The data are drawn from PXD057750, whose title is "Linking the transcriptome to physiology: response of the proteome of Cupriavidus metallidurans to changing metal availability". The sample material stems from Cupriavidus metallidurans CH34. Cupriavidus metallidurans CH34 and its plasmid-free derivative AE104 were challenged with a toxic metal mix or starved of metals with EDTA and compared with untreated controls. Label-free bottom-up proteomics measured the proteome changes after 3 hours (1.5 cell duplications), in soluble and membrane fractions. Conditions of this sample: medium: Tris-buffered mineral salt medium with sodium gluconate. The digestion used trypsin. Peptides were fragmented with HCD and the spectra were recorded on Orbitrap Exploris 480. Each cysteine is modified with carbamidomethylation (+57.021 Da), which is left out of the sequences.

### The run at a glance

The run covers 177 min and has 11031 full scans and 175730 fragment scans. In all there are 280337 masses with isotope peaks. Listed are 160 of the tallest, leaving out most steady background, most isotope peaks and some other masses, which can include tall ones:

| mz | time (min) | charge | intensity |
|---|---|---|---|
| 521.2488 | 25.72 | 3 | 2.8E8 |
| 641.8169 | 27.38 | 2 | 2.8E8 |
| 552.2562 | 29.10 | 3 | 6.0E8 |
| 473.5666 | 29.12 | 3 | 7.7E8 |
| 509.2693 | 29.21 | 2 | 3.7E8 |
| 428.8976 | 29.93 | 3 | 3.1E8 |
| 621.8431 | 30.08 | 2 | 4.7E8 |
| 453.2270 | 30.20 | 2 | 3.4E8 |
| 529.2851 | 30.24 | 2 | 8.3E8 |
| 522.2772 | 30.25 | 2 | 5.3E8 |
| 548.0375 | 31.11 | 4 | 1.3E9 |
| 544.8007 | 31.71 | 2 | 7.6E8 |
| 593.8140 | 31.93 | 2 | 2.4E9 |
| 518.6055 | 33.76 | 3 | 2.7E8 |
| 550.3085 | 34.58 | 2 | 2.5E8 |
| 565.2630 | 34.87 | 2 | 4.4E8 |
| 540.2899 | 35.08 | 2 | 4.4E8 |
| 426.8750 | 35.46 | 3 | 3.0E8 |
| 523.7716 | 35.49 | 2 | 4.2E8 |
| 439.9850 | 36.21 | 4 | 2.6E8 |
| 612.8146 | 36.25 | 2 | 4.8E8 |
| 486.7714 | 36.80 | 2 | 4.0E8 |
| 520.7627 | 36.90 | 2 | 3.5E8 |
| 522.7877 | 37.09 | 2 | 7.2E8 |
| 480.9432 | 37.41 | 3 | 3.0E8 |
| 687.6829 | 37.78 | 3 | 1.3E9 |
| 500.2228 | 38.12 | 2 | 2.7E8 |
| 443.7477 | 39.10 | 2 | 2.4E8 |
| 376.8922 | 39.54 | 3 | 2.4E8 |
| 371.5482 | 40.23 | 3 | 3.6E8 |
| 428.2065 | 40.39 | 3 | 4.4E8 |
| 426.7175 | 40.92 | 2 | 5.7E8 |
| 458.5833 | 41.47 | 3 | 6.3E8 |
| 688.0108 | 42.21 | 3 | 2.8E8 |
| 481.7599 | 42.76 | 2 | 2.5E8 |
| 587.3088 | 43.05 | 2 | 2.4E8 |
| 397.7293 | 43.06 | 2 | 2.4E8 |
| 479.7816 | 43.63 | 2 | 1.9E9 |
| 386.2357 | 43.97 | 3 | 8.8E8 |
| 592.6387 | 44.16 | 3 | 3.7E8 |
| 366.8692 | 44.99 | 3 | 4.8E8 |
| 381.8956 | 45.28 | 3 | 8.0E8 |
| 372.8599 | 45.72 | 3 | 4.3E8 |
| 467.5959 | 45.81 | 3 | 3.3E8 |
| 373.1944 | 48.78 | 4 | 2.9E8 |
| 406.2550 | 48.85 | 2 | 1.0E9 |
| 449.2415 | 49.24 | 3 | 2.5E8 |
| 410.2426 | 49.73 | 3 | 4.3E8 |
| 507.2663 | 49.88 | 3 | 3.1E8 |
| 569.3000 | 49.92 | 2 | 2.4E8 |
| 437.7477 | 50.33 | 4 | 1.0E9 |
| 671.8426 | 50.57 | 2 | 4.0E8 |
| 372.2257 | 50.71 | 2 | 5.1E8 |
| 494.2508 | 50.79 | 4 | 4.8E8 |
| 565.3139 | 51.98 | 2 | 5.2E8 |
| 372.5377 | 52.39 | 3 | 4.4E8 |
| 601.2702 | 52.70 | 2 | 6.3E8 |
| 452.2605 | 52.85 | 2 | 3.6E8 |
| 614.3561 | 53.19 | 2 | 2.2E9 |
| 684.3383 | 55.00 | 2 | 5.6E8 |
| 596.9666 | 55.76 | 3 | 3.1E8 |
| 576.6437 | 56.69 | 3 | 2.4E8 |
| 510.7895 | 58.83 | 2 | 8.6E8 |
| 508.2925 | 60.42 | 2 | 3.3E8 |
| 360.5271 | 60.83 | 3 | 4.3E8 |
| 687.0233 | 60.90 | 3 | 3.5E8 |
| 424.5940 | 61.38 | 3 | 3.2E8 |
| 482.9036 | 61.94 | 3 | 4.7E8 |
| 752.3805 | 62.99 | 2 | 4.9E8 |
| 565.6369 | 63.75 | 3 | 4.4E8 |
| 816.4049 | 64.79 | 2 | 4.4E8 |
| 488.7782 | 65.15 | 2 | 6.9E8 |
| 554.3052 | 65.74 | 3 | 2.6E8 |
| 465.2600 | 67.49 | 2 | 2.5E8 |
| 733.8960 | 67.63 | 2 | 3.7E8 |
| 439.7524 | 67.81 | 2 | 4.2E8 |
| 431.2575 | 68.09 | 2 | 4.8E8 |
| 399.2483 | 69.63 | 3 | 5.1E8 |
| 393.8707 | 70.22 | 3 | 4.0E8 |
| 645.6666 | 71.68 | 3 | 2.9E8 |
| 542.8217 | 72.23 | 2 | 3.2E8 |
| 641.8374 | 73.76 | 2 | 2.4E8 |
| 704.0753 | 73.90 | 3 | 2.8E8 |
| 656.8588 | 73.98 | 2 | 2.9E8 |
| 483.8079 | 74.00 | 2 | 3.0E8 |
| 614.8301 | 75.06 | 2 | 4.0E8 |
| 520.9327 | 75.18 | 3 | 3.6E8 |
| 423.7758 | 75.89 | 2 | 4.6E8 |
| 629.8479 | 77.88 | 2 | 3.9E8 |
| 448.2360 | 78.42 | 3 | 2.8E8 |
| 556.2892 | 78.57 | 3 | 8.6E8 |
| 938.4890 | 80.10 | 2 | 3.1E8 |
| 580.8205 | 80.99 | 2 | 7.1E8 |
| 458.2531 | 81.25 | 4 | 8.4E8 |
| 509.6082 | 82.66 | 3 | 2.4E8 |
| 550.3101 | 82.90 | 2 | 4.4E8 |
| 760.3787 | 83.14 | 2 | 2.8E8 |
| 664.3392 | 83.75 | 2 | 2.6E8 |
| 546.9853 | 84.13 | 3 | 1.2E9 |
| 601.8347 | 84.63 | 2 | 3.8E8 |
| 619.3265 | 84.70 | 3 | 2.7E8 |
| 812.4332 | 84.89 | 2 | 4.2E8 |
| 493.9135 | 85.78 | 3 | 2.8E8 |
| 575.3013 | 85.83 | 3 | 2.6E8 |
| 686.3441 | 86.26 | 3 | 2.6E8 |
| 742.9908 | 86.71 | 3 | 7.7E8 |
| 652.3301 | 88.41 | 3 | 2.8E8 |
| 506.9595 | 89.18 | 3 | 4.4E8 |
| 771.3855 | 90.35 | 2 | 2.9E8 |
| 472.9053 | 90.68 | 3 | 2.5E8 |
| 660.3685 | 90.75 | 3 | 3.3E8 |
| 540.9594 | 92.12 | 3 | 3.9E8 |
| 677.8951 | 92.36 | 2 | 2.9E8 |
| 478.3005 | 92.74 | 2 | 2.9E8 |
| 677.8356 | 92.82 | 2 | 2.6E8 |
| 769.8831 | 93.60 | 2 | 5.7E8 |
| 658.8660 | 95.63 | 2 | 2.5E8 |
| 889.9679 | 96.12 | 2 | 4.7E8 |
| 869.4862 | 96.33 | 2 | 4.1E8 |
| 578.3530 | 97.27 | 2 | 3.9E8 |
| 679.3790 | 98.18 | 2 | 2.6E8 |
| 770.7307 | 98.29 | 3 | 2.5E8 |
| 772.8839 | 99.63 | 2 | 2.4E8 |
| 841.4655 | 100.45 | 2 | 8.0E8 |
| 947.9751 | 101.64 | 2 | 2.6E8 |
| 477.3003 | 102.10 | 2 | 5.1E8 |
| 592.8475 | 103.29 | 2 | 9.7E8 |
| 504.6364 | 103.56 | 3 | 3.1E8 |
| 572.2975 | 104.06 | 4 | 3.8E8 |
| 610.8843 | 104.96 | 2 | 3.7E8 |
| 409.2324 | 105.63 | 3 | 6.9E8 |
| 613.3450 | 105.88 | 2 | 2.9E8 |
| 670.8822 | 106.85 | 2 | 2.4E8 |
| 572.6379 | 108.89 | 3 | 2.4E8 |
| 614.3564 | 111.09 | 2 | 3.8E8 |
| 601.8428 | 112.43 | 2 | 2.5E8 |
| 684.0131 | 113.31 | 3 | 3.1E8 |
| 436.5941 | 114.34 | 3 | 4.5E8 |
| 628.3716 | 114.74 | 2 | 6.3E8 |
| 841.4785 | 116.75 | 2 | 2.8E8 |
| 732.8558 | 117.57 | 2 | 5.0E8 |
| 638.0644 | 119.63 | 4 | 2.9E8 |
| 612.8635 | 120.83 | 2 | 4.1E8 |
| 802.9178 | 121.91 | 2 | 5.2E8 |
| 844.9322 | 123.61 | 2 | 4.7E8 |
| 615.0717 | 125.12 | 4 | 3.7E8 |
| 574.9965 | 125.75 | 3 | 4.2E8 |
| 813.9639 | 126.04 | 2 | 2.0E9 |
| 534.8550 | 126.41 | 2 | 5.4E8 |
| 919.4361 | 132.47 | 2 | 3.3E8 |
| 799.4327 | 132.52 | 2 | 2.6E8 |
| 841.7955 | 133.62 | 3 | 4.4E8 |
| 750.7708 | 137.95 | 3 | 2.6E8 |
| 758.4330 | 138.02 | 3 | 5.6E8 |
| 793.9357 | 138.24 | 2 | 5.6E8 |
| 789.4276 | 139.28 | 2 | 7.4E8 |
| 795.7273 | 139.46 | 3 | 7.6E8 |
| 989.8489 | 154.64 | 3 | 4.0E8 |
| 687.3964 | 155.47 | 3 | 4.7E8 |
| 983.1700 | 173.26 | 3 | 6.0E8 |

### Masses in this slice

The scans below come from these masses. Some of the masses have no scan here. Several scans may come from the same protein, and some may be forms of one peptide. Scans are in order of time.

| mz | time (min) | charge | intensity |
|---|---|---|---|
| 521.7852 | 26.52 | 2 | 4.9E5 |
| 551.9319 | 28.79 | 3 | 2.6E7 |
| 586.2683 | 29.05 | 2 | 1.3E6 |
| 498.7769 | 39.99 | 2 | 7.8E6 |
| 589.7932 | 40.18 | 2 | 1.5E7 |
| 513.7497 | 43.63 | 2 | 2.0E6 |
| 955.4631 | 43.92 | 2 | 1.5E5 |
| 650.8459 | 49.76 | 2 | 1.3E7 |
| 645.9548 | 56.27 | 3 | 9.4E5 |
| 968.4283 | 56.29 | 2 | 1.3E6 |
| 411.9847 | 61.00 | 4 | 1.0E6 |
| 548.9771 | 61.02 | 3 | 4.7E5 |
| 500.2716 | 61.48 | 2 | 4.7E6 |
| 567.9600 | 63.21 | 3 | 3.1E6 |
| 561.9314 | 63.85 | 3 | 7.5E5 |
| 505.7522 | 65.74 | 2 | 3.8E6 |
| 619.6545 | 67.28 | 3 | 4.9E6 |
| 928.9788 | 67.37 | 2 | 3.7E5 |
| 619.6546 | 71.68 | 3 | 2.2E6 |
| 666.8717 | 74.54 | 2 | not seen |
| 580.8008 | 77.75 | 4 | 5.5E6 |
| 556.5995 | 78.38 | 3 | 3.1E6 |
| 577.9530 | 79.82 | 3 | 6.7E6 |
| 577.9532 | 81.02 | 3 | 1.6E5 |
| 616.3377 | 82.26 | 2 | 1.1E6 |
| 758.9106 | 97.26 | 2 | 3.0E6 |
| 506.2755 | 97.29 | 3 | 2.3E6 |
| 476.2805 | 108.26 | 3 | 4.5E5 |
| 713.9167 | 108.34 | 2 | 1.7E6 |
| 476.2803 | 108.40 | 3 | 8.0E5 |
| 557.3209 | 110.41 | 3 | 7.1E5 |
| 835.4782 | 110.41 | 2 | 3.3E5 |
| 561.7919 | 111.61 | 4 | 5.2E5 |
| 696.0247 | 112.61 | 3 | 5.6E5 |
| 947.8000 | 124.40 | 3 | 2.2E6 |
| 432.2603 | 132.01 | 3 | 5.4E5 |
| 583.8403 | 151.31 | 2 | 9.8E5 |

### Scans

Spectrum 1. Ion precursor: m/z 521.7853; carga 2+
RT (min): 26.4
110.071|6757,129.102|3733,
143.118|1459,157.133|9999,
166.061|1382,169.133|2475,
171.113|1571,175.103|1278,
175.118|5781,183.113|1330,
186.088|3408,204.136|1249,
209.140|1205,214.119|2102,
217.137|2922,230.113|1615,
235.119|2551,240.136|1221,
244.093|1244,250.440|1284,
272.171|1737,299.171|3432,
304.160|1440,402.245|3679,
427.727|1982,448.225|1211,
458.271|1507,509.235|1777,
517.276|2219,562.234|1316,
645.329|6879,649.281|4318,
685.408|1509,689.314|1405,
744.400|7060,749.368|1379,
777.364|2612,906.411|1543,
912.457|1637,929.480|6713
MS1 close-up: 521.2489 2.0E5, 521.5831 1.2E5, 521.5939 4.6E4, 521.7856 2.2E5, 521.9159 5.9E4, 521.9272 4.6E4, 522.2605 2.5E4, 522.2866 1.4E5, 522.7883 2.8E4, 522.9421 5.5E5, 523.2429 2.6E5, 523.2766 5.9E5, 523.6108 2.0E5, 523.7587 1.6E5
Best candidate: IGQVQDQVR (confidence 99%)
From: Alanine--tRNA ligase (alaS, Q1LQ59)
Fragment ions: 143.118 a2, 171.113 b2, 175.118 y1, 299.171 b3, 402.245 y3, 427.727 y7-H2O^2+, 517.276 y4, 645.329 y5, 744.400 y6, 912.457 y8-NH3, 929.480 y8

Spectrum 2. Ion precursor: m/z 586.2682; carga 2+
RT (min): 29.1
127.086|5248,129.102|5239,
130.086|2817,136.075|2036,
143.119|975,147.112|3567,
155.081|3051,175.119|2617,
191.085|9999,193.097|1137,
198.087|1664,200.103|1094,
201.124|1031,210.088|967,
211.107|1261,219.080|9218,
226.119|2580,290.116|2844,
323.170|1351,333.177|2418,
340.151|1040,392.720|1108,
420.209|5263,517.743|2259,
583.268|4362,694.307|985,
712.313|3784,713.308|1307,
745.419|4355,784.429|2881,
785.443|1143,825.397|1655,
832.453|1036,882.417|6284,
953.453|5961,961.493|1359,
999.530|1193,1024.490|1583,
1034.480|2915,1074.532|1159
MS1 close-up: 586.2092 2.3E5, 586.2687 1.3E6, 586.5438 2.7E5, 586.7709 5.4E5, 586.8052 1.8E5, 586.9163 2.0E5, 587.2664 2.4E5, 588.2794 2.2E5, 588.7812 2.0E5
Best candidate: M(+15.99)AAGLEYSGEK (confidence 99%)
From: Alanine--tRNA ligase (alaS, Q1LQ59)
Fragment ions: 129.102 y1-H2O, 130.086 y1-NH3, 136.075 Y immonium, 147.112 y1, 155.081 b2-CH4SO, 191.085 a2, 200.103 AAG internal, 219.080 b2, 226.119 b3-CH4SO, 290.116 b3, 333.177 y3, 420.209 y4, 583.268 y5, 694.307 y6-H2O, 712.313 y6, 825.397 y7, 882.417 y8, 953.453 y9, 1024.490 y10

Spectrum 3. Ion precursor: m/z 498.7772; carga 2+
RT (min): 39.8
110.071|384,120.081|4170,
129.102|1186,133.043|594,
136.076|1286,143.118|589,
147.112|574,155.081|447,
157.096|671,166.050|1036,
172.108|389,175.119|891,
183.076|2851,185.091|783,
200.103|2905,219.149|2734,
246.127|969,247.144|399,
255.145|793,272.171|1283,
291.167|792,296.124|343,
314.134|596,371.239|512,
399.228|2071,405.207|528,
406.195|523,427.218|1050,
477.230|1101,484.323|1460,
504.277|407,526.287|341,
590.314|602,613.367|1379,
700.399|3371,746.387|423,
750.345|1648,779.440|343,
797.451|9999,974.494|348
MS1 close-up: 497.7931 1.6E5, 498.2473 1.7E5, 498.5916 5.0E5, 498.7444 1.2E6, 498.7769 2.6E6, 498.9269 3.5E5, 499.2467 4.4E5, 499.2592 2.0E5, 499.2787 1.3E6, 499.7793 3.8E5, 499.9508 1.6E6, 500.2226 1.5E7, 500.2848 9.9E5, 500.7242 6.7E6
Best candidate: AQPSELVPR (confidence 99%)
From: Alanine--tRNA ligase (alaS, Q1LQ59)
Fragment ions: 157.096 PS-CO internal, 172.108 a2, 175.119 y1, 183.076 b2-NH3, 185.091 PS internal, 200.103 b2, 255.145 y2-NH3, 272.171 y2, 296.124 PSE-H2O internal, 314.134 PSE internal, 371.239 y3, 399.228 y7^2+, 427.218 PSEL internal, 484.323 y4, 526.287 PSELV internal, 613.367 y5, 700.399 y6, 779.440 y7-H2O, 797.451 y7
Likely also present: FVCIADGSK, charge 2, m/z 498.74; its peaks: 147.112 y1, 247.144 b2, 291.167 y3, 406.195 y4, 477.230 y5, 590.314 y6, 750.345 y7

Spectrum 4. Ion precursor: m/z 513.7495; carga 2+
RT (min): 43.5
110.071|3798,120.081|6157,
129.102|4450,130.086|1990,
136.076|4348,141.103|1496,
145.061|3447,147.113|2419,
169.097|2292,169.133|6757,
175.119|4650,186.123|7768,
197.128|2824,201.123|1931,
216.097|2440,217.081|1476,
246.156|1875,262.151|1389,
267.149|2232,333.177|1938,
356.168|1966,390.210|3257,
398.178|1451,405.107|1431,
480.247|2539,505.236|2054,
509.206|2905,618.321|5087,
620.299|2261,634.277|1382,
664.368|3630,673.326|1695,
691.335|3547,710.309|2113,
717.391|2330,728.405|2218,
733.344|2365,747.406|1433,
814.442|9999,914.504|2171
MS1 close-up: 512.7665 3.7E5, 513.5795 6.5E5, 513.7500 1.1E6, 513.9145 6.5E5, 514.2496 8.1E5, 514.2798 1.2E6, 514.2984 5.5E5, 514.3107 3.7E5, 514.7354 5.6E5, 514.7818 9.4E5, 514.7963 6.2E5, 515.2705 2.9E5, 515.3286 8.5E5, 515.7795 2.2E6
Best candidate: SGAM(+15.99)ALFGEK (confidence 99%)
From: Alanine--tRNA ligase (alaS, Q1LQ59)
Fragment ions: 120.081 F immonium, 129.102 y1-H2O, 130.086 y1-NH3, 145.061 b2, 147.113 y1, 216.097 b3, 333.177 y3, 480.247 y4, 505.236 prec-NH3^2+, 664.368 y6, 747.406 y7-CH4SO

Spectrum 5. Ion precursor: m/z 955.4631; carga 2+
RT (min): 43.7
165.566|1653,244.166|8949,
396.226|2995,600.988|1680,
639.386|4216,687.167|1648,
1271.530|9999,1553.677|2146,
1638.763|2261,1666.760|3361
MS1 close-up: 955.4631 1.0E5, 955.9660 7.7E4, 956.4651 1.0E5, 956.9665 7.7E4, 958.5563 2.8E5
Best candidate: GGGRPDMAQAGGTDPANLPK (confidence 60%)
From: Alanine--tRNA ligase (alaS, Q1LQ59), if the peptide is right
Fragment ions: 244.166 y2, 396.226 PANL internal, 639.386 y6, 1553.677 b17, 1638.763 a18, 1666.760 b18

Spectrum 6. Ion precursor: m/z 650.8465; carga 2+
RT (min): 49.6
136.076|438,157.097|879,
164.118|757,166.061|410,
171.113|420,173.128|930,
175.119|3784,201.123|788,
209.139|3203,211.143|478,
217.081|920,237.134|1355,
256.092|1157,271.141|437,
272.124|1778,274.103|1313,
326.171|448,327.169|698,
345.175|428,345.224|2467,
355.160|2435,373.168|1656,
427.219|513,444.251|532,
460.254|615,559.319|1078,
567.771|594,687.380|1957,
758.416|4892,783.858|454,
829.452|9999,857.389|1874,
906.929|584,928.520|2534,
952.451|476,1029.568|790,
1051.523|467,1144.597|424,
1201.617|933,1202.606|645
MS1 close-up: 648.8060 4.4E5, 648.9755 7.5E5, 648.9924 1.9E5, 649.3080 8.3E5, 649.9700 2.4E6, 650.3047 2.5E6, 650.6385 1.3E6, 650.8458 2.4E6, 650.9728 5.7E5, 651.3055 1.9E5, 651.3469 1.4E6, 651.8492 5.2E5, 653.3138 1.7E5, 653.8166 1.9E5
Best candidate: VGDTVAAQVDAVR (confidence 99%)
From: Alanine--tRNA ligase (alaS, Q1LQ59)
Fragment ions: 157.097 b2, 171.113 VA internal, 173.128 TV-CO internal, 175.119 y1, 201.123 TV internal, 217.081 DT internal, 256.092 GDT-H2O internal, 271.141 AAQ internal, 272.124 b3, 274.103 GDT internal, 345.175 a4, 345.224 y3, 355.160 b4-H2O, 373.168 b4, 460.254 y4, 559.319 y5, 687.380 y6, 758.416 y7, 829.452 y8, 928.520 y9, 1029.568 y10, 1144.597 y11, 1201.617 y12

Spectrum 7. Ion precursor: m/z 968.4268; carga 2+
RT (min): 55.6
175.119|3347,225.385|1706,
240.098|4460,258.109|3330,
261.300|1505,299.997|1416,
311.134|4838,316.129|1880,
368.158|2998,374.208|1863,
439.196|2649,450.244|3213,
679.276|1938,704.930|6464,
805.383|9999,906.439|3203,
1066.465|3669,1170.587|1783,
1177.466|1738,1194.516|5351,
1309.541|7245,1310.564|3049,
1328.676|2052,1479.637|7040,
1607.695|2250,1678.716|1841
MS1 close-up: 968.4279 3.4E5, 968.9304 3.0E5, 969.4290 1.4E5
Best candidate: EQAGAGLDQCTPEEFQR (confidence 99%)
From: 2-oxo-4-hydroxy-4-carboxy-5-ureidoimidazoline decarboxylase (Rmet_0881, Q1LQ09)
Fragment ions: 175.119 y1, 240.098 b2-H2O, 258.109 b2, 311.134 b3-H2O, 368.158 b4-H2O, 439.196 b5-H2O, 450.244 y3, 805.383 y6, 906.439 y7, 1066.465 y8, 1194.516 y9, 1309.541 y10, 1479.637 y12, 1607.695 y14, 1678.716 y15

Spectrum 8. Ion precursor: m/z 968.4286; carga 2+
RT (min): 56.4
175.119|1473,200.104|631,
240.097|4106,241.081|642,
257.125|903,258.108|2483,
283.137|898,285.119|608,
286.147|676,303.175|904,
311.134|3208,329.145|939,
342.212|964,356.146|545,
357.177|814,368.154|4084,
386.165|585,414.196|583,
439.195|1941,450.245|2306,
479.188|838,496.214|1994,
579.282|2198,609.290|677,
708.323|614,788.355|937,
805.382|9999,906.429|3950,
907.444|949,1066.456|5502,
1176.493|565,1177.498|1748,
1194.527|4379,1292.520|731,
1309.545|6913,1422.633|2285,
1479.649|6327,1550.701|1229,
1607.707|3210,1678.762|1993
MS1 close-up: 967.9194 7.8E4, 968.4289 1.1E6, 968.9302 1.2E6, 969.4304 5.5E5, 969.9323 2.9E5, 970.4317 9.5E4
Same precursor as scan 7. Recurring here: scan 7's y3, y6, y7, y8, y9, y10, y12 and y14.
Best candidate: EQAGAGLDQCTPEEFQR (confidence 99%)
From: 2-oxo-4-hydroxy-4-carboxy-5-ureidoimidazoline decarboxylase (Rmet_0881, Q1LQ09)
Fragment ions: 175.119 y1, 200.104 QA internal, 240.097 b2-H2O, 241.081 b2-NH3, 257.125 QAG internal, 258.108 b2, 286.147 y2-NH3, 303.175 y2, 311.134 b3-H2O, 329.145 b3, 356.146 PEE internal, 357.177 LDQ internal, 368.154 b4-H2O, 386.165 b4, 414.196 GLDQ internal, 439.195 b5-H2O, 450.245 y3, 496.214 b6-H2O, 579.282 y4, 609.290 b7-H2O, 708.323 y5, 788.355 y6-NH3, 805.382 y6, 906.429 y7, 1066.456 y8, 1176.493 y9-H2O, 1177.498 y9-NH3, 1194.527 y9, 1292.520 y10-NH3, 1309.545 y10, 1422.633 y11, 1479.649 y12, 1550.701 y13, 1607.707 y14, 1678.762 y15

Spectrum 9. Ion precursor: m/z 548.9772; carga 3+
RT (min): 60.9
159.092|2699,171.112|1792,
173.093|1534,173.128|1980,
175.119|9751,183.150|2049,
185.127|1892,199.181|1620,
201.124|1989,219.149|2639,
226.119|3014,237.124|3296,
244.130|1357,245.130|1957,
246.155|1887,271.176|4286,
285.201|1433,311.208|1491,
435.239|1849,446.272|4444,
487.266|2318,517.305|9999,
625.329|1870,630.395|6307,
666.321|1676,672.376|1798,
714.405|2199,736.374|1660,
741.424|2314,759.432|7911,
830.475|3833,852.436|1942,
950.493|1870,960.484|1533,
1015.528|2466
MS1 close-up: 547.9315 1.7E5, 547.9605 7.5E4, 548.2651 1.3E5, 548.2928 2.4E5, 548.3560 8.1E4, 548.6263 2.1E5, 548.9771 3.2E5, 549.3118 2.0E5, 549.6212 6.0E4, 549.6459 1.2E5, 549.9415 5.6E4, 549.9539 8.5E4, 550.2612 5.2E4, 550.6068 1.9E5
Best candidate: KRPFANTAELASALR (confidence 99%)
From: 2-oxo-4-hydroxy-4-carboxy-5-ureidoimidazoline decarboxylase (Rmet_0881, Q1LQ09)
Fragment ions: 173.093 TA internal, 175.119 y1, 185.127 LA internal, 245.130 PF internal, 271.176 y2-NH3, 285.201 b2, 435.239 b8-NH3^2+, 446.272 y4, 517.305 y5, 630.395 y6, 714.405 b6, 741.424 y7-H2O, 759.432 y7, 830.475 y8, 1015.528 b9

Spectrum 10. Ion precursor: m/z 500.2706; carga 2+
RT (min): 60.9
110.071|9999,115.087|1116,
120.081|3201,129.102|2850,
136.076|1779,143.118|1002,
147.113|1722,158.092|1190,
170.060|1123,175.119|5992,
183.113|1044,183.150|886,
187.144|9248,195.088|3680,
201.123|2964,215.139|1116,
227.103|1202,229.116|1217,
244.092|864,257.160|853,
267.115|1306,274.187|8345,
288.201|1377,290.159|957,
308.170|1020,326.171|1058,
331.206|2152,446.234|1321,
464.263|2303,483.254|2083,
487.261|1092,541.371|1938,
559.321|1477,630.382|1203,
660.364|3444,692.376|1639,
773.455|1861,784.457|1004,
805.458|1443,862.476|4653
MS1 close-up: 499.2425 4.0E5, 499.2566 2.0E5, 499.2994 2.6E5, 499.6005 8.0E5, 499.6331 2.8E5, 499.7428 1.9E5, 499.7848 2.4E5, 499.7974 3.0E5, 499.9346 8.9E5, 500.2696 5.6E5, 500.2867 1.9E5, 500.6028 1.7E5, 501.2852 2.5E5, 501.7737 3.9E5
Best candidate: HGIIDAFAR (confidence 85%)
From: 2-oxo-4-hydroxy-4-carboxy-5-ureidoimidazoline decarboxylase (Rmet_0881, Q1LQ09)
Fragment ions: 110.071 H immonium, 120.081 F immonium, 158.092 y1-NH3, 175.119 y1, 195.088 b2, 290.159 b3-H2O, 308.170 b3, 464.263 y4, 692.376 y6, 805.458 y7, 862.476 y8

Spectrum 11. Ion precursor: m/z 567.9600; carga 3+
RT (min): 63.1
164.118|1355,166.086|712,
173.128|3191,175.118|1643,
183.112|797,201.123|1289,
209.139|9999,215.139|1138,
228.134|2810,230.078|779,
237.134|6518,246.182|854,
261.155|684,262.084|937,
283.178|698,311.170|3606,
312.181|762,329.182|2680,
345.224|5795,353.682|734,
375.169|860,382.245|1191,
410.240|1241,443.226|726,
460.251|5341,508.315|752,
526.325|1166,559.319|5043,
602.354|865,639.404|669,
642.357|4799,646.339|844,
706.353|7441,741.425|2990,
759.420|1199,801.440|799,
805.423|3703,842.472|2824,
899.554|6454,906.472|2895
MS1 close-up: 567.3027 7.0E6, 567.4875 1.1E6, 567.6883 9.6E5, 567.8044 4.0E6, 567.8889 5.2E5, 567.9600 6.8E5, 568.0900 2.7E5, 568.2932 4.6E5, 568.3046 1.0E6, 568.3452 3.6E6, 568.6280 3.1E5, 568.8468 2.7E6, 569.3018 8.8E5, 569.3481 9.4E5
Best candidate: LASSQGDELAAQAVDVK (confidence 55%)
From: Alanine--tRNA ligase (alaS, Q1LQ59), if the peptide is right
Fragment ions: 246.182 y2, 642.357 y6-NH3, 801.440 y8

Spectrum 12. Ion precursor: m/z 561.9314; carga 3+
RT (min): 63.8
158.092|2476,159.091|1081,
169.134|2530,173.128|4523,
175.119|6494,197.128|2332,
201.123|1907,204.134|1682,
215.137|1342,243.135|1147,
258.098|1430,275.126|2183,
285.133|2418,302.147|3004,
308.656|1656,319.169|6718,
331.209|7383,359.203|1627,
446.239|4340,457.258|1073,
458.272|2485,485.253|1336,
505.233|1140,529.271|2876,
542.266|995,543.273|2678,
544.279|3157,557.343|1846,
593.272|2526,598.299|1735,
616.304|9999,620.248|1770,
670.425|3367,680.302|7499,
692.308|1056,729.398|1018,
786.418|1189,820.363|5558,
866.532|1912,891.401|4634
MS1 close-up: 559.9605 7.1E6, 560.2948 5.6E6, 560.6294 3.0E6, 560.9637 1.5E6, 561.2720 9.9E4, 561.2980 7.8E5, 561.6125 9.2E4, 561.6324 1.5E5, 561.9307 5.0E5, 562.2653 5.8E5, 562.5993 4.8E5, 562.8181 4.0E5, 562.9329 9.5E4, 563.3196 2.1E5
Best candidate: TVFHGYDALSM(+15.99)DGVR (confidence 99%)
From: Alanine--tRNA ligase (alaS, Q1LQ59)
Fragment ions: 158.092 y1-NH3, 173.128 a2, 175.119 y1, 201.123 b2, 285.133 FH internal, 331.209 y3, 446.239 y4, 457.258 a4, 485.253 b4, 529.271 y5-CH4SO, 542.266 b5, 593.272 y5, 616.304 y6-CH4SO, 680.302 y6, 820.363 b7, 891.401 b8
Likely also present: EEPVLVVPSR, charge 2, m/z 562.82; its peaks: 359.203 y3, 458.272 y4, 557.343 y5, 670.425 y6

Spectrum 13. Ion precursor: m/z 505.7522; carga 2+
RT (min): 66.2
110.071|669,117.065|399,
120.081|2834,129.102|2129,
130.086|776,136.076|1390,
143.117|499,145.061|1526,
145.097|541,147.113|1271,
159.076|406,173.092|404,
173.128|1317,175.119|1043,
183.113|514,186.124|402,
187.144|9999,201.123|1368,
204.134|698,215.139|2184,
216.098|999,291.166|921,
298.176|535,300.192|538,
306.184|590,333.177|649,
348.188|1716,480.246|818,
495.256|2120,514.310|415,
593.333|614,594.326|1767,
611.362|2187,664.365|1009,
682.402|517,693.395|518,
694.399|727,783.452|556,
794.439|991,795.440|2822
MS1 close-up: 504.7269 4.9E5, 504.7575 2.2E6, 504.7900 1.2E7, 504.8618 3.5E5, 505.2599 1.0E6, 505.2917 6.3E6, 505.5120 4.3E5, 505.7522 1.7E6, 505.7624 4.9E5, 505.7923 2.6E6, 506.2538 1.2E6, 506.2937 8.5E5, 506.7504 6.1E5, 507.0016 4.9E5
Relative to scan 4, the neutral mass is about 15.99 Da lighter. Recurring here: that scan's b2, b3, y1, y3, y4 and y6.
Best candidate: SGAMALFGEK (confidence 98%)
From: Alanine--tRNA ligase (alaS, Q1LQ59)
Fragment ions: 117.065 a2, 120.081 F immonium, 129.102 y1-H2O, 130.086 y1-NH3, 145.061 b2, 147.113 y1, 216.098 b3, 333.177 y3, 480.246 y4, 593.333 y5, 664.365 y6
Likely also present: TLTVVFGSGK, charge 2, m/z 504.79; its peaks: 204.134 y2, 215.139 b2, 291.166 y3, 348.188 y4, 495.256 y5, 594.326 y6, 693.395 y7, 794.439 y8

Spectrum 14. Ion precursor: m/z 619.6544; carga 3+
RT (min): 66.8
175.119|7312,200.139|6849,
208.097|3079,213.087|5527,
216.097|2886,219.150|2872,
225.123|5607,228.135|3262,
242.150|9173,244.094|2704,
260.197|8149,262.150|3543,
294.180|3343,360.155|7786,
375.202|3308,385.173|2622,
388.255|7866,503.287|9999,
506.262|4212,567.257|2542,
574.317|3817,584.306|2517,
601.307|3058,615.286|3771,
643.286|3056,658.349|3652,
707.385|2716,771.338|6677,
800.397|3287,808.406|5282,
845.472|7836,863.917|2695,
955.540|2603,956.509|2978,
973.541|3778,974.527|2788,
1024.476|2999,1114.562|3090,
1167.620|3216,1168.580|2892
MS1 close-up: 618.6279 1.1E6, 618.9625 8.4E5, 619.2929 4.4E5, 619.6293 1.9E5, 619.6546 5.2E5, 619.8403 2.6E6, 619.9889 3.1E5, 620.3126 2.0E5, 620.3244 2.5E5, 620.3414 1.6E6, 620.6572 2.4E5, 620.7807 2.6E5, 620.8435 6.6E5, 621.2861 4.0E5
Best candidate: IQSDVFGHQGTLAN(+0.98)GALK (confidence 99%)
From: Alanine--tRNA ligase (alaS, Q1LQ59)
Fragment ions: 216.097 QS internal, 225.123 b2-NH3, 242.150 b2, 244.094 AN(+0.98)G internal, 260.197 y2, 388.255 y4, 503.287 y5, 574.317 y6, 584.306 y12^2+, 707.385 y14^2+, 808.406 y16^2+, 845.472 y9, 863.917 y17-NH3^2+, 956.509 y10-NH3, 973.541 y10, 1167.620 y12

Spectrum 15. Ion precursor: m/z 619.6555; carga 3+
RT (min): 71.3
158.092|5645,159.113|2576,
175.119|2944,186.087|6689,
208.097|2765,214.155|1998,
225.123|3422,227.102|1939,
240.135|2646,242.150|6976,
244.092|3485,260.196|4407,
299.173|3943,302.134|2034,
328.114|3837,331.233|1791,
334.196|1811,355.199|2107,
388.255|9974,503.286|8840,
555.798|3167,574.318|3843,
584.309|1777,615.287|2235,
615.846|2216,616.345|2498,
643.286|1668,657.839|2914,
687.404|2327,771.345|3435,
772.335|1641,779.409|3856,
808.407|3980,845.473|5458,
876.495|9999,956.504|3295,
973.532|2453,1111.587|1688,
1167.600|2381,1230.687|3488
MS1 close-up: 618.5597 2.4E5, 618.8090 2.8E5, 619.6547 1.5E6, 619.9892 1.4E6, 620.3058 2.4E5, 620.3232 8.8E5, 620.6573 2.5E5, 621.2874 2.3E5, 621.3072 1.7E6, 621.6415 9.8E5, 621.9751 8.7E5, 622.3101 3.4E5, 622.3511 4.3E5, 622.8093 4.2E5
The same precursor as scan 14, but 4 min later. The peaks in common include that scan's y2, y4, y5, y6, y9, y10, y12^2+ and y16^2+.
Best candidate: IQSDVFGHQGTLAN(+0.98)GALK (confidence 99%)
From: Alanine--tRNA ligase (alaS, Q1LQ59)
Fragment ions: 158.092 QG-CO internal, 186.087 QG internal, 214.155 a2, 225.123 b2-NH3, 242.150 b2, 244.092 AN(+0.98)G internal, 260.196 y2, 302.134 SDV internal, 331.233 y3, 388.255 y4, 503.286 y5, 555.798 y11^2+, 574.318 y6, 584.309 y12^2+, 657.839 y13^2+, 687.404 y7, 808.407 y16^2+, 845.473 y9, 956.504 y10-NH3, 973.532 y10

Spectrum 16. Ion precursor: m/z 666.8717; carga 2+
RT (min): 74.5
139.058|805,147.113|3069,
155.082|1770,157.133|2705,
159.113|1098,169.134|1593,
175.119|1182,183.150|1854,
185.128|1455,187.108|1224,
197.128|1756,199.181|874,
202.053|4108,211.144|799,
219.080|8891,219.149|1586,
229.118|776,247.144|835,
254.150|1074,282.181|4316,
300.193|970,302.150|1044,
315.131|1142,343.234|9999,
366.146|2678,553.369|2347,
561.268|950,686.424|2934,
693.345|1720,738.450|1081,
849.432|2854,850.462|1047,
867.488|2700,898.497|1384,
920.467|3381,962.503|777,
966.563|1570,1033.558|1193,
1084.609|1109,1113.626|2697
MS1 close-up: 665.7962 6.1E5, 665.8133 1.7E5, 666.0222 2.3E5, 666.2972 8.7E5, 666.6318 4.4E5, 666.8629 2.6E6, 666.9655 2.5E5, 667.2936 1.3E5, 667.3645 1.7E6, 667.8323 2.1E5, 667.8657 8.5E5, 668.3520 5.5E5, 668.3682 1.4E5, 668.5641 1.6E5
Best candidate: VSLIAGVTADATSK (confidence 90%)
From: Alanine--tRNA ligase (alaS, Q1LQ59)
Fragment ions: 147.113 y1, 159.113 a2, 187.108 b2, 282.181 b3-H2O, 300.193 b3, 693.345 y7, 849.432 y9, 920.467 y10, 1033.558 y11
Likely also present: AM(+15.99)FVEANPIPVK, charge 2, m/z 666.35; its peaks: 219.080 b2, 343.234 y3, 366.146 b3, 553.369 y5, 738.450 y7, 966.563 y9, 1113.626 y10

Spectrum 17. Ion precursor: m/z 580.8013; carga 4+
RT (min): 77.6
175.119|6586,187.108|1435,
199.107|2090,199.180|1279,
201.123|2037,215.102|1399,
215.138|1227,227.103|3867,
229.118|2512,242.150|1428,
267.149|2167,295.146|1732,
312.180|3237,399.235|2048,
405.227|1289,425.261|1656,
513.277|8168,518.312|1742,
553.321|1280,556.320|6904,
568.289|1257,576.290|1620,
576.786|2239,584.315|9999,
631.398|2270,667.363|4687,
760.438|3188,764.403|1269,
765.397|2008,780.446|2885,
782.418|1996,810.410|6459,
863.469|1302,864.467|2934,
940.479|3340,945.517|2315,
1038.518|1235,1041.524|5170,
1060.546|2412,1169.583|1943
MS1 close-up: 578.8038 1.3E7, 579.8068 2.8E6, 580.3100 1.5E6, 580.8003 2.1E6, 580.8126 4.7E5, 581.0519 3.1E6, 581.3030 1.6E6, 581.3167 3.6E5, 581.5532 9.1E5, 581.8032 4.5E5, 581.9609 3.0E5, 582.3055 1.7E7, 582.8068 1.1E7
Best candidate: RLENAPEVELQTCINQIHR (confidence 99%)
From: 2-oxo-4-hydroxy-4-carboxy-5-ureidoimidazoline decarboxylase (Rmet_0881, Q1LQ09)
Fragment ions: 175.119 y1, 199.107 PE-CO internal, 201.123 EV-CO internal, 227.103 PE internal, 229.118 EV internal, 242.150 LQ internal, 312.180 y2, 399.235 b3, 425.261 y3, 513.277 b4, 553.321 y4, 556.320 a5, 576.786 y9-NH3^2+, 584.315 b5, 667.363 y5, 780.446 y6, 782.418 a7, 810.410 b7, 940.479 y7, 1038.518 b9, 1041.524 y8, 1169.583 y9

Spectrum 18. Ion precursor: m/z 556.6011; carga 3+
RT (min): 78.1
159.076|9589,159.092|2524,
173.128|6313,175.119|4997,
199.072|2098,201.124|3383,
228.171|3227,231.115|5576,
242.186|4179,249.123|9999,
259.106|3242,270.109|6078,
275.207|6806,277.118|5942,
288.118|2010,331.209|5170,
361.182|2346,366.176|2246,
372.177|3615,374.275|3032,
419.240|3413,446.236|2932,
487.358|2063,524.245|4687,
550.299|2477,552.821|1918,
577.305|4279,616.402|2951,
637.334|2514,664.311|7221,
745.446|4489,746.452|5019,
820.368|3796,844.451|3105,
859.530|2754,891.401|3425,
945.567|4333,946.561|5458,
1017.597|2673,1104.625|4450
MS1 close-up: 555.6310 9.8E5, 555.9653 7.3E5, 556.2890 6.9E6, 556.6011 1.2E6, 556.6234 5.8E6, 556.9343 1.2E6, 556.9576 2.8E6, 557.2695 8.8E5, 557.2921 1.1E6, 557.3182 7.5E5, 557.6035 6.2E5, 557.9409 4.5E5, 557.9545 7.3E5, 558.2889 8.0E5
Relative to scan 12, this peptide measures about 15.99 Da lighter. The peaks in common include scan 12's b2, b7, b8, y1, y3 and y4. Moved by the same mass: scan 12's y6 to 664.311.
Best candidate: TVFHGYDALSMDGVR (confidence 99%)
From: Alanine--tRNA ligase (alaS, Q1LQ59)
Fragment ions: 173.128 a2, 175.119 y1, 201.124 b2, 331.209 y3, 446.236 y4, 664.311 y6, 820.368 b7, 891.401 b8
Likely also present: GTEFESASLEEIVKK, charge 3, m/z 556.29; its peaks: 159.076 b2, 275.207 y2, 288.118 b3, 374.275 y3, 487.358 y4, 616.402 y5, 745.446 y6, 945.567 y8

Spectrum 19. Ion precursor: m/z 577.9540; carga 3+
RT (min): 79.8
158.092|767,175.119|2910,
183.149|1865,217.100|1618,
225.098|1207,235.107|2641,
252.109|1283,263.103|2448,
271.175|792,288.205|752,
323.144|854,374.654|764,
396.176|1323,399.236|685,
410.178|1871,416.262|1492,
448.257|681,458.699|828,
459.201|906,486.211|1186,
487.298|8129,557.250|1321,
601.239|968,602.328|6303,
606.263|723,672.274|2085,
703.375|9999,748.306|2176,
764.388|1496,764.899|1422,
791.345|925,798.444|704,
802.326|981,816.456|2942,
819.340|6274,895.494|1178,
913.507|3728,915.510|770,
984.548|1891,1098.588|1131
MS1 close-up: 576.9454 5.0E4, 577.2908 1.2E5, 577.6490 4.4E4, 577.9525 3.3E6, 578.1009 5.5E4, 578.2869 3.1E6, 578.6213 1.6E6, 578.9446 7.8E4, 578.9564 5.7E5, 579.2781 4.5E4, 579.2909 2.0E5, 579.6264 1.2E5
Best candidate: FDFSHNAPLTDAQIR (confidence 99%)
From: Alanine--tRNA ligase (alaS, Q1LQ59)
Fragment ions: 158.092 y1-NH3, 175.119 y1, 225.098 SH internal, 235.107 a2, 252.109 HN internal, 263.103 b2, 271.175 y2-NH3, 288.205 y2, 323.144 HNA internal, 374.654 b6^2+, 399.236 y3-NH3, 410.178 SHNA internal, 416.262 y3, 448.257 y8-H2O^2+, 458.699 b8^2+, 459.201 b8^2+ isotope, 486.211 FSHN internal, 487.298 y4, 557.250 b10-NH3^2+, 602.328 y5, 703.375 y6, 748.306 b6, 791.345 a7, 798.444 y7-H2O, 816.456 y7, 819.340 b7, 895.494 y8-H2O, 913.507 y8, 984.548 y9, 1098.588 y10

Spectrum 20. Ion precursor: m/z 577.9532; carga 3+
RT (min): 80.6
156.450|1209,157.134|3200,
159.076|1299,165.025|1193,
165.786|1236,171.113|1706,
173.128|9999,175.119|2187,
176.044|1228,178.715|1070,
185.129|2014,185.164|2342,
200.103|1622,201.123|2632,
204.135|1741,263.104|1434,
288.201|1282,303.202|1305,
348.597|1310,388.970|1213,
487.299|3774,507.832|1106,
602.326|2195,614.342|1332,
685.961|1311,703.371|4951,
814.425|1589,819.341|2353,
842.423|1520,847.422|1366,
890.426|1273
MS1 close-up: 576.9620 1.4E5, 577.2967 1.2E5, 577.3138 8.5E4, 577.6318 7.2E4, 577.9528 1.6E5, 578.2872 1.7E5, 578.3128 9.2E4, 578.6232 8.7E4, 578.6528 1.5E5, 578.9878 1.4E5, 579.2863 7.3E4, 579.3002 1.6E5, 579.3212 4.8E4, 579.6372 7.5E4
Same precursor as scan 19. Recurring here: that scan's b2, b7, y1, y2, y4, y5 and y6.
Best candidate: FDFSHNAPLTDAQIR (confidence 99%)
From: Alanine--tRNA ligase (alaS, Q1LQ59)
Fragment ions: 175.119 y1, 263.104 b2, 288.201 y2, 487.299 y4, 602.326 y5, 703.371 y6, 819.341 b7

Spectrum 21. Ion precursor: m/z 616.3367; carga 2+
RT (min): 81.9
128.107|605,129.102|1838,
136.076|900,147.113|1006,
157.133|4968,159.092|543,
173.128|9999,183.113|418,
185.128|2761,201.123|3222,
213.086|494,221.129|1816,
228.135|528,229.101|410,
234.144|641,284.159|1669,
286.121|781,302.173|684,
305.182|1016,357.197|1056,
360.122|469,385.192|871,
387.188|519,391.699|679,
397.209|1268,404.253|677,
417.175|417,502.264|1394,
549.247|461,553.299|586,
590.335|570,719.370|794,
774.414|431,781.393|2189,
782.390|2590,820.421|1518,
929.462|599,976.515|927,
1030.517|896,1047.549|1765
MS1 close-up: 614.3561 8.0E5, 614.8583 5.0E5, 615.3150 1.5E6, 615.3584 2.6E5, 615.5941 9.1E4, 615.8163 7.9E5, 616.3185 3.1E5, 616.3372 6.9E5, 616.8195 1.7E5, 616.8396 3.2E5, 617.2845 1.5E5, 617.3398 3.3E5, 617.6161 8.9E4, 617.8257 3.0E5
Best candidate: ALAGVTEWVSAK (confidence 99%)
From: Alanine--tRNA ligase (alaS, Q1LQ59)
Fragment ions: 129.102 y1-H2O, 147.113 y1, 157.133 a2, 159.092 W immonium, 185.128 b2, 201.123 y2-NH3, 228.135 AGV internal, 305.182 y3, 387.188 GVTE internal, 404.253 y4, 417.175 TEW internal, 590.335 y5, 719.370 y6, 820.421 y7, 976.515 y9, 1030.517 y10-NH3, 1047.549 y10

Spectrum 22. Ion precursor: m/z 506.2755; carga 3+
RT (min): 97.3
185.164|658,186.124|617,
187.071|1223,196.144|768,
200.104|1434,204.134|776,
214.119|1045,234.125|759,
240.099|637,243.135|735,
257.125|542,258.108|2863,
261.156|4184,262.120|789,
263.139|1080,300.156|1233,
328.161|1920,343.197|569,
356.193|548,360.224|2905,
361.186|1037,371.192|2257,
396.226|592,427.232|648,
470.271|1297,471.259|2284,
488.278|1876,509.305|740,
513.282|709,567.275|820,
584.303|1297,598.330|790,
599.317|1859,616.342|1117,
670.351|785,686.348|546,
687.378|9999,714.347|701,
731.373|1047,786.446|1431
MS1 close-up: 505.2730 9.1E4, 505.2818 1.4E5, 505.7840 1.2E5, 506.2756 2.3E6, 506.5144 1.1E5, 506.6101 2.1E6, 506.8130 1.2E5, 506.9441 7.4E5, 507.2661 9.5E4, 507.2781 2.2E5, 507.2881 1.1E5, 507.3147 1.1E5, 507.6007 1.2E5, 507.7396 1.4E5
Best candidate: AGELVNFVAQQVGGK (confidence 99%)
From: Alanine--tRNA ligase (alaS, Q1LQ59)
Fragment ions: 186.124 y2-H2O, 187.071 GE internal, 200.104 AQ internal, 204.134 y2, 214.119 VN internal, 234.125 NF-CO internal, 240.099 b3-H2O, 243.135 EL internal, 257.125 QQ internal, 258.108 b3, 261.156 y3, 262.120 NF internal, 300.156 GEL internal, 328.161 AQQ internal, 343.197 y4-NH3, 356.193 QQV internal, 360.224 y4, 361.186 VNF internal, 371.192 b4, 427.232 VAQQ internal, 471.259 y5-NH3, 488.278 y5, 567.275 b6-NH3, 584.303 b6, 599.317 y6-NH3, 616.342 y6, 670.351 y7-NH3, 687.378 y7, 714.347 b7-NH3, 731.373 b7, 786.446 y8

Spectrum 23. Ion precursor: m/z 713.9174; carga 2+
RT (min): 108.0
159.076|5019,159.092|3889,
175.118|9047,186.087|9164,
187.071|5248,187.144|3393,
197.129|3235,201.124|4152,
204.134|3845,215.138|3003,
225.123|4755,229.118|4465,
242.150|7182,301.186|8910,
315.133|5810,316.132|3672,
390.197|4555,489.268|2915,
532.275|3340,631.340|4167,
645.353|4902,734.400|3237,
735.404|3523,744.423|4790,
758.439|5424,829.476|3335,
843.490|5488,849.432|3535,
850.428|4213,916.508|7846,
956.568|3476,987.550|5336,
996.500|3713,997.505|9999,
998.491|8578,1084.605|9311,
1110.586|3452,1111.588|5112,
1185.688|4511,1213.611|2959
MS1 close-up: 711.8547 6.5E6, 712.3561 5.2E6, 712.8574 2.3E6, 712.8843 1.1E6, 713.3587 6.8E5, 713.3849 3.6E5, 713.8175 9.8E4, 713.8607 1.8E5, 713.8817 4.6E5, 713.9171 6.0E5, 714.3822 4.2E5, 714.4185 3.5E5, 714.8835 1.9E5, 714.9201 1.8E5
Best candidate: LQSAAIVLAAVADGK (confidence 99%)
From: Alanine--tRNA ligase (alaS, Q1LQ59)
Fragment ions: 204.134 y2, 225.123 b2-NH3, 242.150 b2, 301.186 a3, 390.197 y4, 489.268 y5, 631.340 y7, 744.423 y8, 843.490 y9, 956.568 y10, 1185.688 y13

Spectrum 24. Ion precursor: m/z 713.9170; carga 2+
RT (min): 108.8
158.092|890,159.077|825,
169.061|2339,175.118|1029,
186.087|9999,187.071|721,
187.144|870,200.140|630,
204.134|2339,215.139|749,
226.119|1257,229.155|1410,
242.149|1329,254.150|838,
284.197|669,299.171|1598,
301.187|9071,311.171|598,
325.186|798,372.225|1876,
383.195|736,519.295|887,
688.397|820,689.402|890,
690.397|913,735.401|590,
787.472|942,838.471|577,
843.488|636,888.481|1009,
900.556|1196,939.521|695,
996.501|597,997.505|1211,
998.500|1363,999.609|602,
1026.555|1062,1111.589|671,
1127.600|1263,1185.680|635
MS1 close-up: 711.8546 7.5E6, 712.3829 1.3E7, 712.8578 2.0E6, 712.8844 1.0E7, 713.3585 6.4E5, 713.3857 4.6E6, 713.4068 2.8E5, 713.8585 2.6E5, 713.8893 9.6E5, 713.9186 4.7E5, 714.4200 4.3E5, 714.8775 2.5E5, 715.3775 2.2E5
Same precursor as scan 23. The peaks in common include scan 23's b2, y2, y9 and y13.
Best candidate: LQSAAIVLAAVADGK (confidence 60%)
From: Alanine--tRNA ligase (alaS, Q1LQ59), if the peptide is right
Fragment ions: 204.134 y2, 242.149 b2, 284.197 AIV internal, 301.187 a3, 311.171 b3-H2O, 383.195 b4-NH3, 843.488 y9, 1185.680 y13
Likely also present: ANLTSTFGIFAPGK, charge 2, m/z 712.38; its peaks: 186.087 b2, 299.171 b3, 372.225 y4, 519.295 y5, 689.402 y7

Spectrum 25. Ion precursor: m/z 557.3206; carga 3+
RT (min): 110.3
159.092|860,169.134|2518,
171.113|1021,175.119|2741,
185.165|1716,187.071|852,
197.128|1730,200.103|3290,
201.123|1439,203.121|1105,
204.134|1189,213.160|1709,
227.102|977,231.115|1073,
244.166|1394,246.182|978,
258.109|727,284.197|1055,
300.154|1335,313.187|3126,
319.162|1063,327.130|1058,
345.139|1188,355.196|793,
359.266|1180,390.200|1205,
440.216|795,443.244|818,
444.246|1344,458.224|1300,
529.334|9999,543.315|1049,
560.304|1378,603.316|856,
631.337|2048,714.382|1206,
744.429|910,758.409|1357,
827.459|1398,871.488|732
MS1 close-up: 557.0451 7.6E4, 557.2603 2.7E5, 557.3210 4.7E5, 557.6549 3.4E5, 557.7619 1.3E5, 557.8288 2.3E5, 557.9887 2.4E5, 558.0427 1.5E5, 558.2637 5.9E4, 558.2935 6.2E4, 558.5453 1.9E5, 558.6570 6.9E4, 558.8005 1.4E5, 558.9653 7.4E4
Compared with scan 23, this peptide measures about 243.12 Da heavier. The peaks in common include that scan's y2, y4, y7 and y8.
Best candidate: DKLQSAAIVLAAVADGK (confidence 99%)
From: Alanine--tRNA ligase (alaS, Q1LQ59)
Fragment ions: 204.134 y2, 227.102 b2-NH3, 319.162 y3, 390.200 y4, 560.304 y6, 631.337 y7, 714.382 b7, 744.429 y8, 827.459 b8

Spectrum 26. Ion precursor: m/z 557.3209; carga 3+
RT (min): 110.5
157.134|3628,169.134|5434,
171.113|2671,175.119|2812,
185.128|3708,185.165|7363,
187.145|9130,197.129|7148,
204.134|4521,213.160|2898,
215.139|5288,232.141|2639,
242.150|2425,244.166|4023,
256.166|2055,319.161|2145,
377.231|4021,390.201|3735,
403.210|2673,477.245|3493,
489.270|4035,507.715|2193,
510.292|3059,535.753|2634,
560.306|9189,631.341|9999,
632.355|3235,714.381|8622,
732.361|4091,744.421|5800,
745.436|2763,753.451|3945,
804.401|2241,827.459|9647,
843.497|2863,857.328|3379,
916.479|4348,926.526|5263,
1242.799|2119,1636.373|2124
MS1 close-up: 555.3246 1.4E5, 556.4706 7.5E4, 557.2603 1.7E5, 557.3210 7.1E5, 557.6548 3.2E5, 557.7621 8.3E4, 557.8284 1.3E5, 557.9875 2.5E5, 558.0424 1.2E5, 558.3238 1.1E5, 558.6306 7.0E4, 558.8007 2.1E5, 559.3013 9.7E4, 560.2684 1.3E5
Same precursor as scan 25 and at about the same time. Recurring here: scan 25's b7, b8, y2, y3, y4, y6, y7 and y8.
Best candidate: DKLQSAAIVLAAVADGK (confidence 99%)
From: Alanine--tRNA ligase (alaS, Q1LQ59)
Fragment ions: 204.134 y2, 242.150 AAV internal, 256.166 AAI internal, 319.161 y3, 390.201 y4, 489.270 y5, 560.306 y6, 631.341 y7, 714.381 b7, 744.421 y8, 827.459 b8, 843.497 y9, 926.526 b9

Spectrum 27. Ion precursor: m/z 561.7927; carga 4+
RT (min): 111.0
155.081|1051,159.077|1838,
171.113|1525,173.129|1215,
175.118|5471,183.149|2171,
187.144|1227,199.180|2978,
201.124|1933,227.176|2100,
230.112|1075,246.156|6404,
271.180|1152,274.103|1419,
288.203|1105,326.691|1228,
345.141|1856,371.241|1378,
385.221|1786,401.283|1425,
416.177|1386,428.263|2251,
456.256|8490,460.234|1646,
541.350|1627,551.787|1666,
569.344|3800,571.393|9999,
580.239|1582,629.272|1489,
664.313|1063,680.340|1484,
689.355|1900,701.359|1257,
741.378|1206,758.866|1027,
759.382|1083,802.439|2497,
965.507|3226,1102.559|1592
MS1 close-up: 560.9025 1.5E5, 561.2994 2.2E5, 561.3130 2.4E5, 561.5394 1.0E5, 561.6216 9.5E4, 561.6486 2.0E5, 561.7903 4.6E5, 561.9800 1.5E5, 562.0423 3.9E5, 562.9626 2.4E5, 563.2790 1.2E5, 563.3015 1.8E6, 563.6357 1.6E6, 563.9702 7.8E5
Best candidate: RVEAITGDN(+0.98)ALHYLQSLDAR picked at isotope +1 (confidence 90%)
From: Alanine--tRNA ligase (alaS, Q1LQ59)
Fragment ions: 159.077 TG internal, 173.129 SL-CO internal, 175.118 y1, 201.124 SL internal, 246.156 y2, 274.103 TGD internal, 326.691 b6-H2O^2+, 385.221 b3, 428.263 a4, 456.256 b4, 551.787 y9^2+, 569.344 b5, 689.355 y6, 701.359 y12^2+, 758.866 y13^2+, 802.439 y7, 965.507 y8, 1102.559 y9

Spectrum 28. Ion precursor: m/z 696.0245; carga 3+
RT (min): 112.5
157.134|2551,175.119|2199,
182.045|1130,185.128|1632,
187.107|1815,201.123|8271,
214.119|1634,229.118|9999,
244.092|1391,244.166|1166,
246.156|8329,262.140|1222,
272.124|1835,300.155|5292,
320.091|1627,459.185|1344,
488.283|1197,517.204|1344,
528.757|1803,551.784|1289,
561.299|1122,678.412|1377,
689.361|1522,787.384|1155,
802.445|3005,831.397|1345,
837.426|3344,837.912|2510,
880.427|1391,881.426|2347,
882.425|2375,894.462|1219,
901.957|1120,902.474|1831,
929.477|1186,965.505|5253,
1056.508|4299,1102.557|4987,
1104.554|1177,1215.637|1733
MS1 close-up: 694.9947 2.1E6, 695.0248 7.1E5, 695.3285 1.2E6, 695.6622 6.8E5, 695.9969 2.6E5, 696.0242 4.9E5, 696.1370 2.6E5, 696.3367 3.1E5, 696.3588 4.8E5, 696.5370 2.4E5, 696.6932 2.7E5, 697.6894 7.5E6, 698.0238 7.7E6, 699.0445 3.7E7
Best candidate: VEAITGDNALHYLQSLDAR (confidence 99%)
From: Alanine--tRNA ligase (alaS, Q1LQ59)
Fragment ions: 157.134 AI-CO internal, 175.119 y1, 185.128 AI internal, 201.123 a2, 229.118 b2, 246.156 y2, 300.155 b3, 551.784 y9^2+, 561.299 y5, 689.361 y6, 802.445 y7, 837.426 y15^2+, 929.477 y17^2+, 965.505 y8, 1102.557 y9, 1215.637 y10

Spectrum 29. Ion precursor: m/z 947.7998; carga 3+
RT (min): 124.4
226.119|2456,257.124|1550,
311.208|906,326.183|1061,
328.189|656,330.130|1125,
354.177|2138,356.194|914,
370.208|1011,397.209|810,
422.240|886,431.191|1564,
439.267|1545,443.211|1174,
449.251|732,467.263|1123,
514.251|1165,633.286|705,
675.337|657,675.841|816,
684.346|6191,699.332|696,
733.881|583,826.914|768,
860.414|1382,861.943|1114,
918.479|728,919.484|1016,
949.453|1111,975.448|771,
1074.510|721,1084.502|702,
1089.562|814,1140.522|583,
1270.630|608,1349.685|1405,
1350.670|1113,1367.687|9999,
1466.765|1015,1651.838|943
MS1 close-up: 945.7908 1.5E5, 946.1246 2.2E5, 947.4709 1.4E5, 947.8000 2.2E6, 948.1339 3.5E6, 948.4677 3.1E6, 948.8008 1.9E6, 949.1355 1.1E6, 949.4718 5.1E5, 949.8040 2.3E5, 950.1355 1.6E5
Best candidate: not identified

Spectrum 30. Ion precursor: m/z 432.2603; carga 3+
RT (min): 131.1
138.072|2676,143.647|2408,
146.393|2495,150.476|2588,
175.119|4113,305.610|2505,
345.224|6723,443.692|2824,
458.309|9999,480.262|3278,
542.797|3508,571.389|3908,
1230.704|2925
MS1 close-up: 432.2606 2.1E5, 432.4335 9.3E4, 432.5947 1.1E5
Best candidate: KFGFPFILAVR (confidence 98%)
From: 2-oxo-4-hydroxy-4-carboxy-5-ureidoimidazoline decarboxylase (Rmet_0881, Q1LQ09)
Fragment ions: 175.119 y1, 345.224 y3, 458.309 y4, 480.262 b4, 571.389 y5

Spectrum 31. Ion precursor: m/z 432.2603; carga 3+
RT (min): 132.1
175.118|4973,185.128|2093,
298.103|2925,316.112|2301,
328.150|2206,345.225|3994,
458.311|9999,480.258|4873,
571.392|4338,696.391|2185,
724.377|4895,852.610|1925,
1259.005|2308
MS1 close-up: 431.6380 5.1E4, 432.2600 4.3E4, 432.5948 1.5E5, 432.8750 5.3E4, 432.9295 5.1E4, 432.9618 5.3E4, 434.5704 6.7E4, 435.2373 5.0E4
Same precursor as scan 30. Recurring here: scan 30's b4, y1, y3, y4 and y5.
Best candidate: KFGFPFILAVR (confidence 99%)
From: 2-oxo-4-hydroxy-4-carboxy-5-ureidoimidazoline decarboxylase (Rmet_0881, Q1LQ09)
Fragment ions: 175.118 y1, 185.128 LA internal, 345.225 y3, 458.311 y4, 480.258 b4, 571.392 y5, 724.377 b6

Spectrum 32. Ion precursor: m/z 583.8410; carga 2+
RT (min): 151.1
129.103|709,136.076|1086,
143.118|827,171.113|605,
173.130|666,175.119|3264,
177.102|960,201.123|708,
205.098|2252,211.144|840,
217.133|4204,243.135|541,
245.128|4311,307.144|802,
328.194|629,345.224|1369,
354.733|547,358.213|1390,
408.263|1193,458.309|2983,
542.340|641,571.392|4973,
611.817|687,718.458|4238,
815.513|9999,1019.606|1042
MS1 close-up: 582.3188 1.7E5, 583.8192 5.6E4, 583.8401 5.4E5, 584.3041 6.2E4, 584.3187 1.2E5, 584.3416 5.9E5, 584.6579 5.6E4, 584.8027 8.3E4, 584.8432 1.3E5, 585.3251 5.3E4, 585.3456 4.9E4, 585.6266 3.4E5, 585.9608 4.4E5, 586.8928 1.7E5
Relative to scan 30, the neutral mass is about 128.09 Da lighter. Recurring here: scan 30's y1, y3, y4 and y5.
Best candidate: FGFPFILAVR (confidence 99%)
From: 2-oxo-4-hydroxy-4-carboxy-5-ureidoimidazoline decarboxylase (Rmet_0881, Q1LQ09)
Fragment ions: 143.118 AV-CO internal, 171.113 AV internal, 175.119 y1, 177.102 a2, 205.098 b2, 217.133 FP-CO internal, 245.128 FP internal, 328.194 y3-NH3, 345.224 y3, 358.213 PFI internal, 408.263 y7^2+, 458.309 y4, 571.392 y5, 718.458 y6, 815.513 y7, 1019.606 y9

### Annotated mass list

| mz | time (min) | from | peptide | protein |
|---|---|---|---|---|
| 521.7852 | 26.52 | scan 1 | IGQVQDQVR | alaS |
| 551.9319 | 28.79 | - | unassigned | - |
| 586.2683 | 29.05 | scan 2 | M(+15.99)AAGLEYSGEK | alaS |
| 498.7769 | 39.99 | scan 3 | AQPSELVPR | alaS |
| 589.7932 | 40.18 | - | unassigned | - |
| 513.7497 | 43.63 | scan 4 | SGAM(+15.99)ALFGEK | alaS |
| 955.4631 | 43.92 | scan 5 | GGGRPDMAQAGGTDPANLPK (uncertain) | alaS, if the peptide is right |
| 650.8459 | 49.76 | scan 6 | VGDTVAAQVDAVR | alaS |
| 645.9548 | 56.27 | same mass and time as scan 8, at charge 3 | EQAGAGLDQCTPEEFQR | 2-oxo-4-hydroxy-4-carboxy-5-ureidoimidazoline decarboxylase (Q1LQ09) |
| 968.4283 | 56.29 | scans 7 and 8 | EQAGAGLDQCTPEEFQR | 2-oxo-4-hydroxy-4-carboxy-5-ureidoimidazoline decarboxylase (Q1LQ09) |
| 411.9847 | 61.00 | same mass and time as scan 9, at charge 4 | KRPFANTAELASALR | 2-oxo-4-hydroxy-4-carboxy-5-ureidoimidazoline decarboxylase (Q1LQ09) |
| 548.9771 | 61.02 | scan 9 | KRPFANTAELASALR | 2-oxo-4-hydroxy-4-carboxy-5-ureidoimidazoline decarboxylase (Q1LQ09) |
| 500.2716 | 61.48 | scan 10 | HGIIDAFAR | 2-oxo-4-hydroxy-4-carboxy-5-ureidoimidazoline decarboxylase (Q1LQ09) |
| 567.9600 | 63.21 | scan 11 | LASSQGDELAAQAVDVK (uncertain) | alaS, if the peptide is right |
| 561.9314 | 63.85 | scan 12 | TVFHGYDALSM(+15.99)DGVR | alaS |
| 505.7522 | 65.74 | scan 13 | SGAMALFGEK | alaS |
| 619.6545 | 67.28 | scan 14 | IQSDVFGHQGTLAN(+0.98)GALK | alaS |
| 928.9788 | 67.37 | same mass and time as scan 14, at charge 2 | IQSDVFGHQGTLAN(+0.98)GALK | alaS |
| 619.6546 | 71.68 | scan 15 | IQSDVFGHQGTLAN(+0.98)GALK | alaS |
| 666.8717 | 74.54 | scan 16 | VSLIAGVTADATSK | alaS |
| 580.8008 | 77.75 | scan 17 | RLENAPEVELQTCINQIHR | 2-oxo-4-hydroxy-4-carboxy-5-ureidoimidazoline decarboxylase (Q1LQ09) |
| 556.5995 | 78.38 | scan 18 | TVFHGYDALSMDGVR | alaS |
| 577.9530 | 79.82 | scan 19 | FDFSHNAPLTDAQIR | alaS |
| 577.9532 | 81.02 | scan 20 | FDFSHNAPLTDAQIR | alaS |
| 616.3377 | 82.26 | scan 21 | ALAGVTEWVSAK | alaS |
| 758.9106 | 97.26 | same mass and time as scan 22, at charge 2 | AGELVNFVAQQVGGK | alaS |
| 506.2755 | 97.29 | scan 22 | AGELVNFVAQQVGGK | alaS |
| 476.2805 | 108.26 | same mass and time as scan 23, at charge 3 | LQSAAIVLAAVADGK | alaS |
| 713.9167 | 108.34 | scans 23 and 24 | LQSAAIVLAAVADGK | alaS |
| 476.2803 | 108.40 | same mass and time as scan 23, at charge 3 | LQSAAIVLAAVADGK | alaS |
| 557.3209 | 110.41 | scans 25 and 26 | DKLQSAAIVLAAVADGK | alaS |
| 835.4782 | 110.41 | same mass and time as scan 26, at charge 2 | DKLQSAAIVLAAVADGK | alaS |
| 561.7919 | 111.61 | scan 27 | RVEAITGDN(+0.98)ALHYLQSLDAR picked at isotope +1 | alaS |
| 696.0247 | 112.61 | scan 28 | VEAITGDNALHYLQSLDAR | alaS |
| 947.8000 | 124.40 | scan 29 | unassigned | - |
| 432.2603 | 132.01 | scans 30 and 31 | KFGFPFILAVR | 2-oxo-4-hydroxy-4-carboxy-5-ureidoimidazoline decarboxylase (Q1LQ09) |
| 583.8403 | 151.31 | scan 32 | FGFPFILAVR | 2-oxo-4-hydroxy-4-carboxy-5-ureidoimidazoline decarboxylase (Q1LQ09) |

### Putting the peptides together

- Scans 1, 2, 3, 4, 6, 12, 13, 14, 15, 16, 18, 19, 20, 21, 22, 23, 25, 26, 27 and 28: 15 peptides of Alanine--tRNA ligase (alaS, Q1LQ59). These scans cover residues 443-468, 526-556, 596-610, 639-648, 693-712, 722-739, 794-824, 827-841 and 862-873 of its 874 residues. Scans 5, 11 and 24 may belong here too.
- Scans 7, 8, 9, 10, 17, 30, 31 and 32: 6 peptides of 2-oxo-4-hydroxy-4-carboxy-5-ureidoimidazoline decarboxylase (Rmet_0881, Q1LQ09). These scans cover residues 40-54, 92-108, 119-129 and 134-161 of its 173 residues.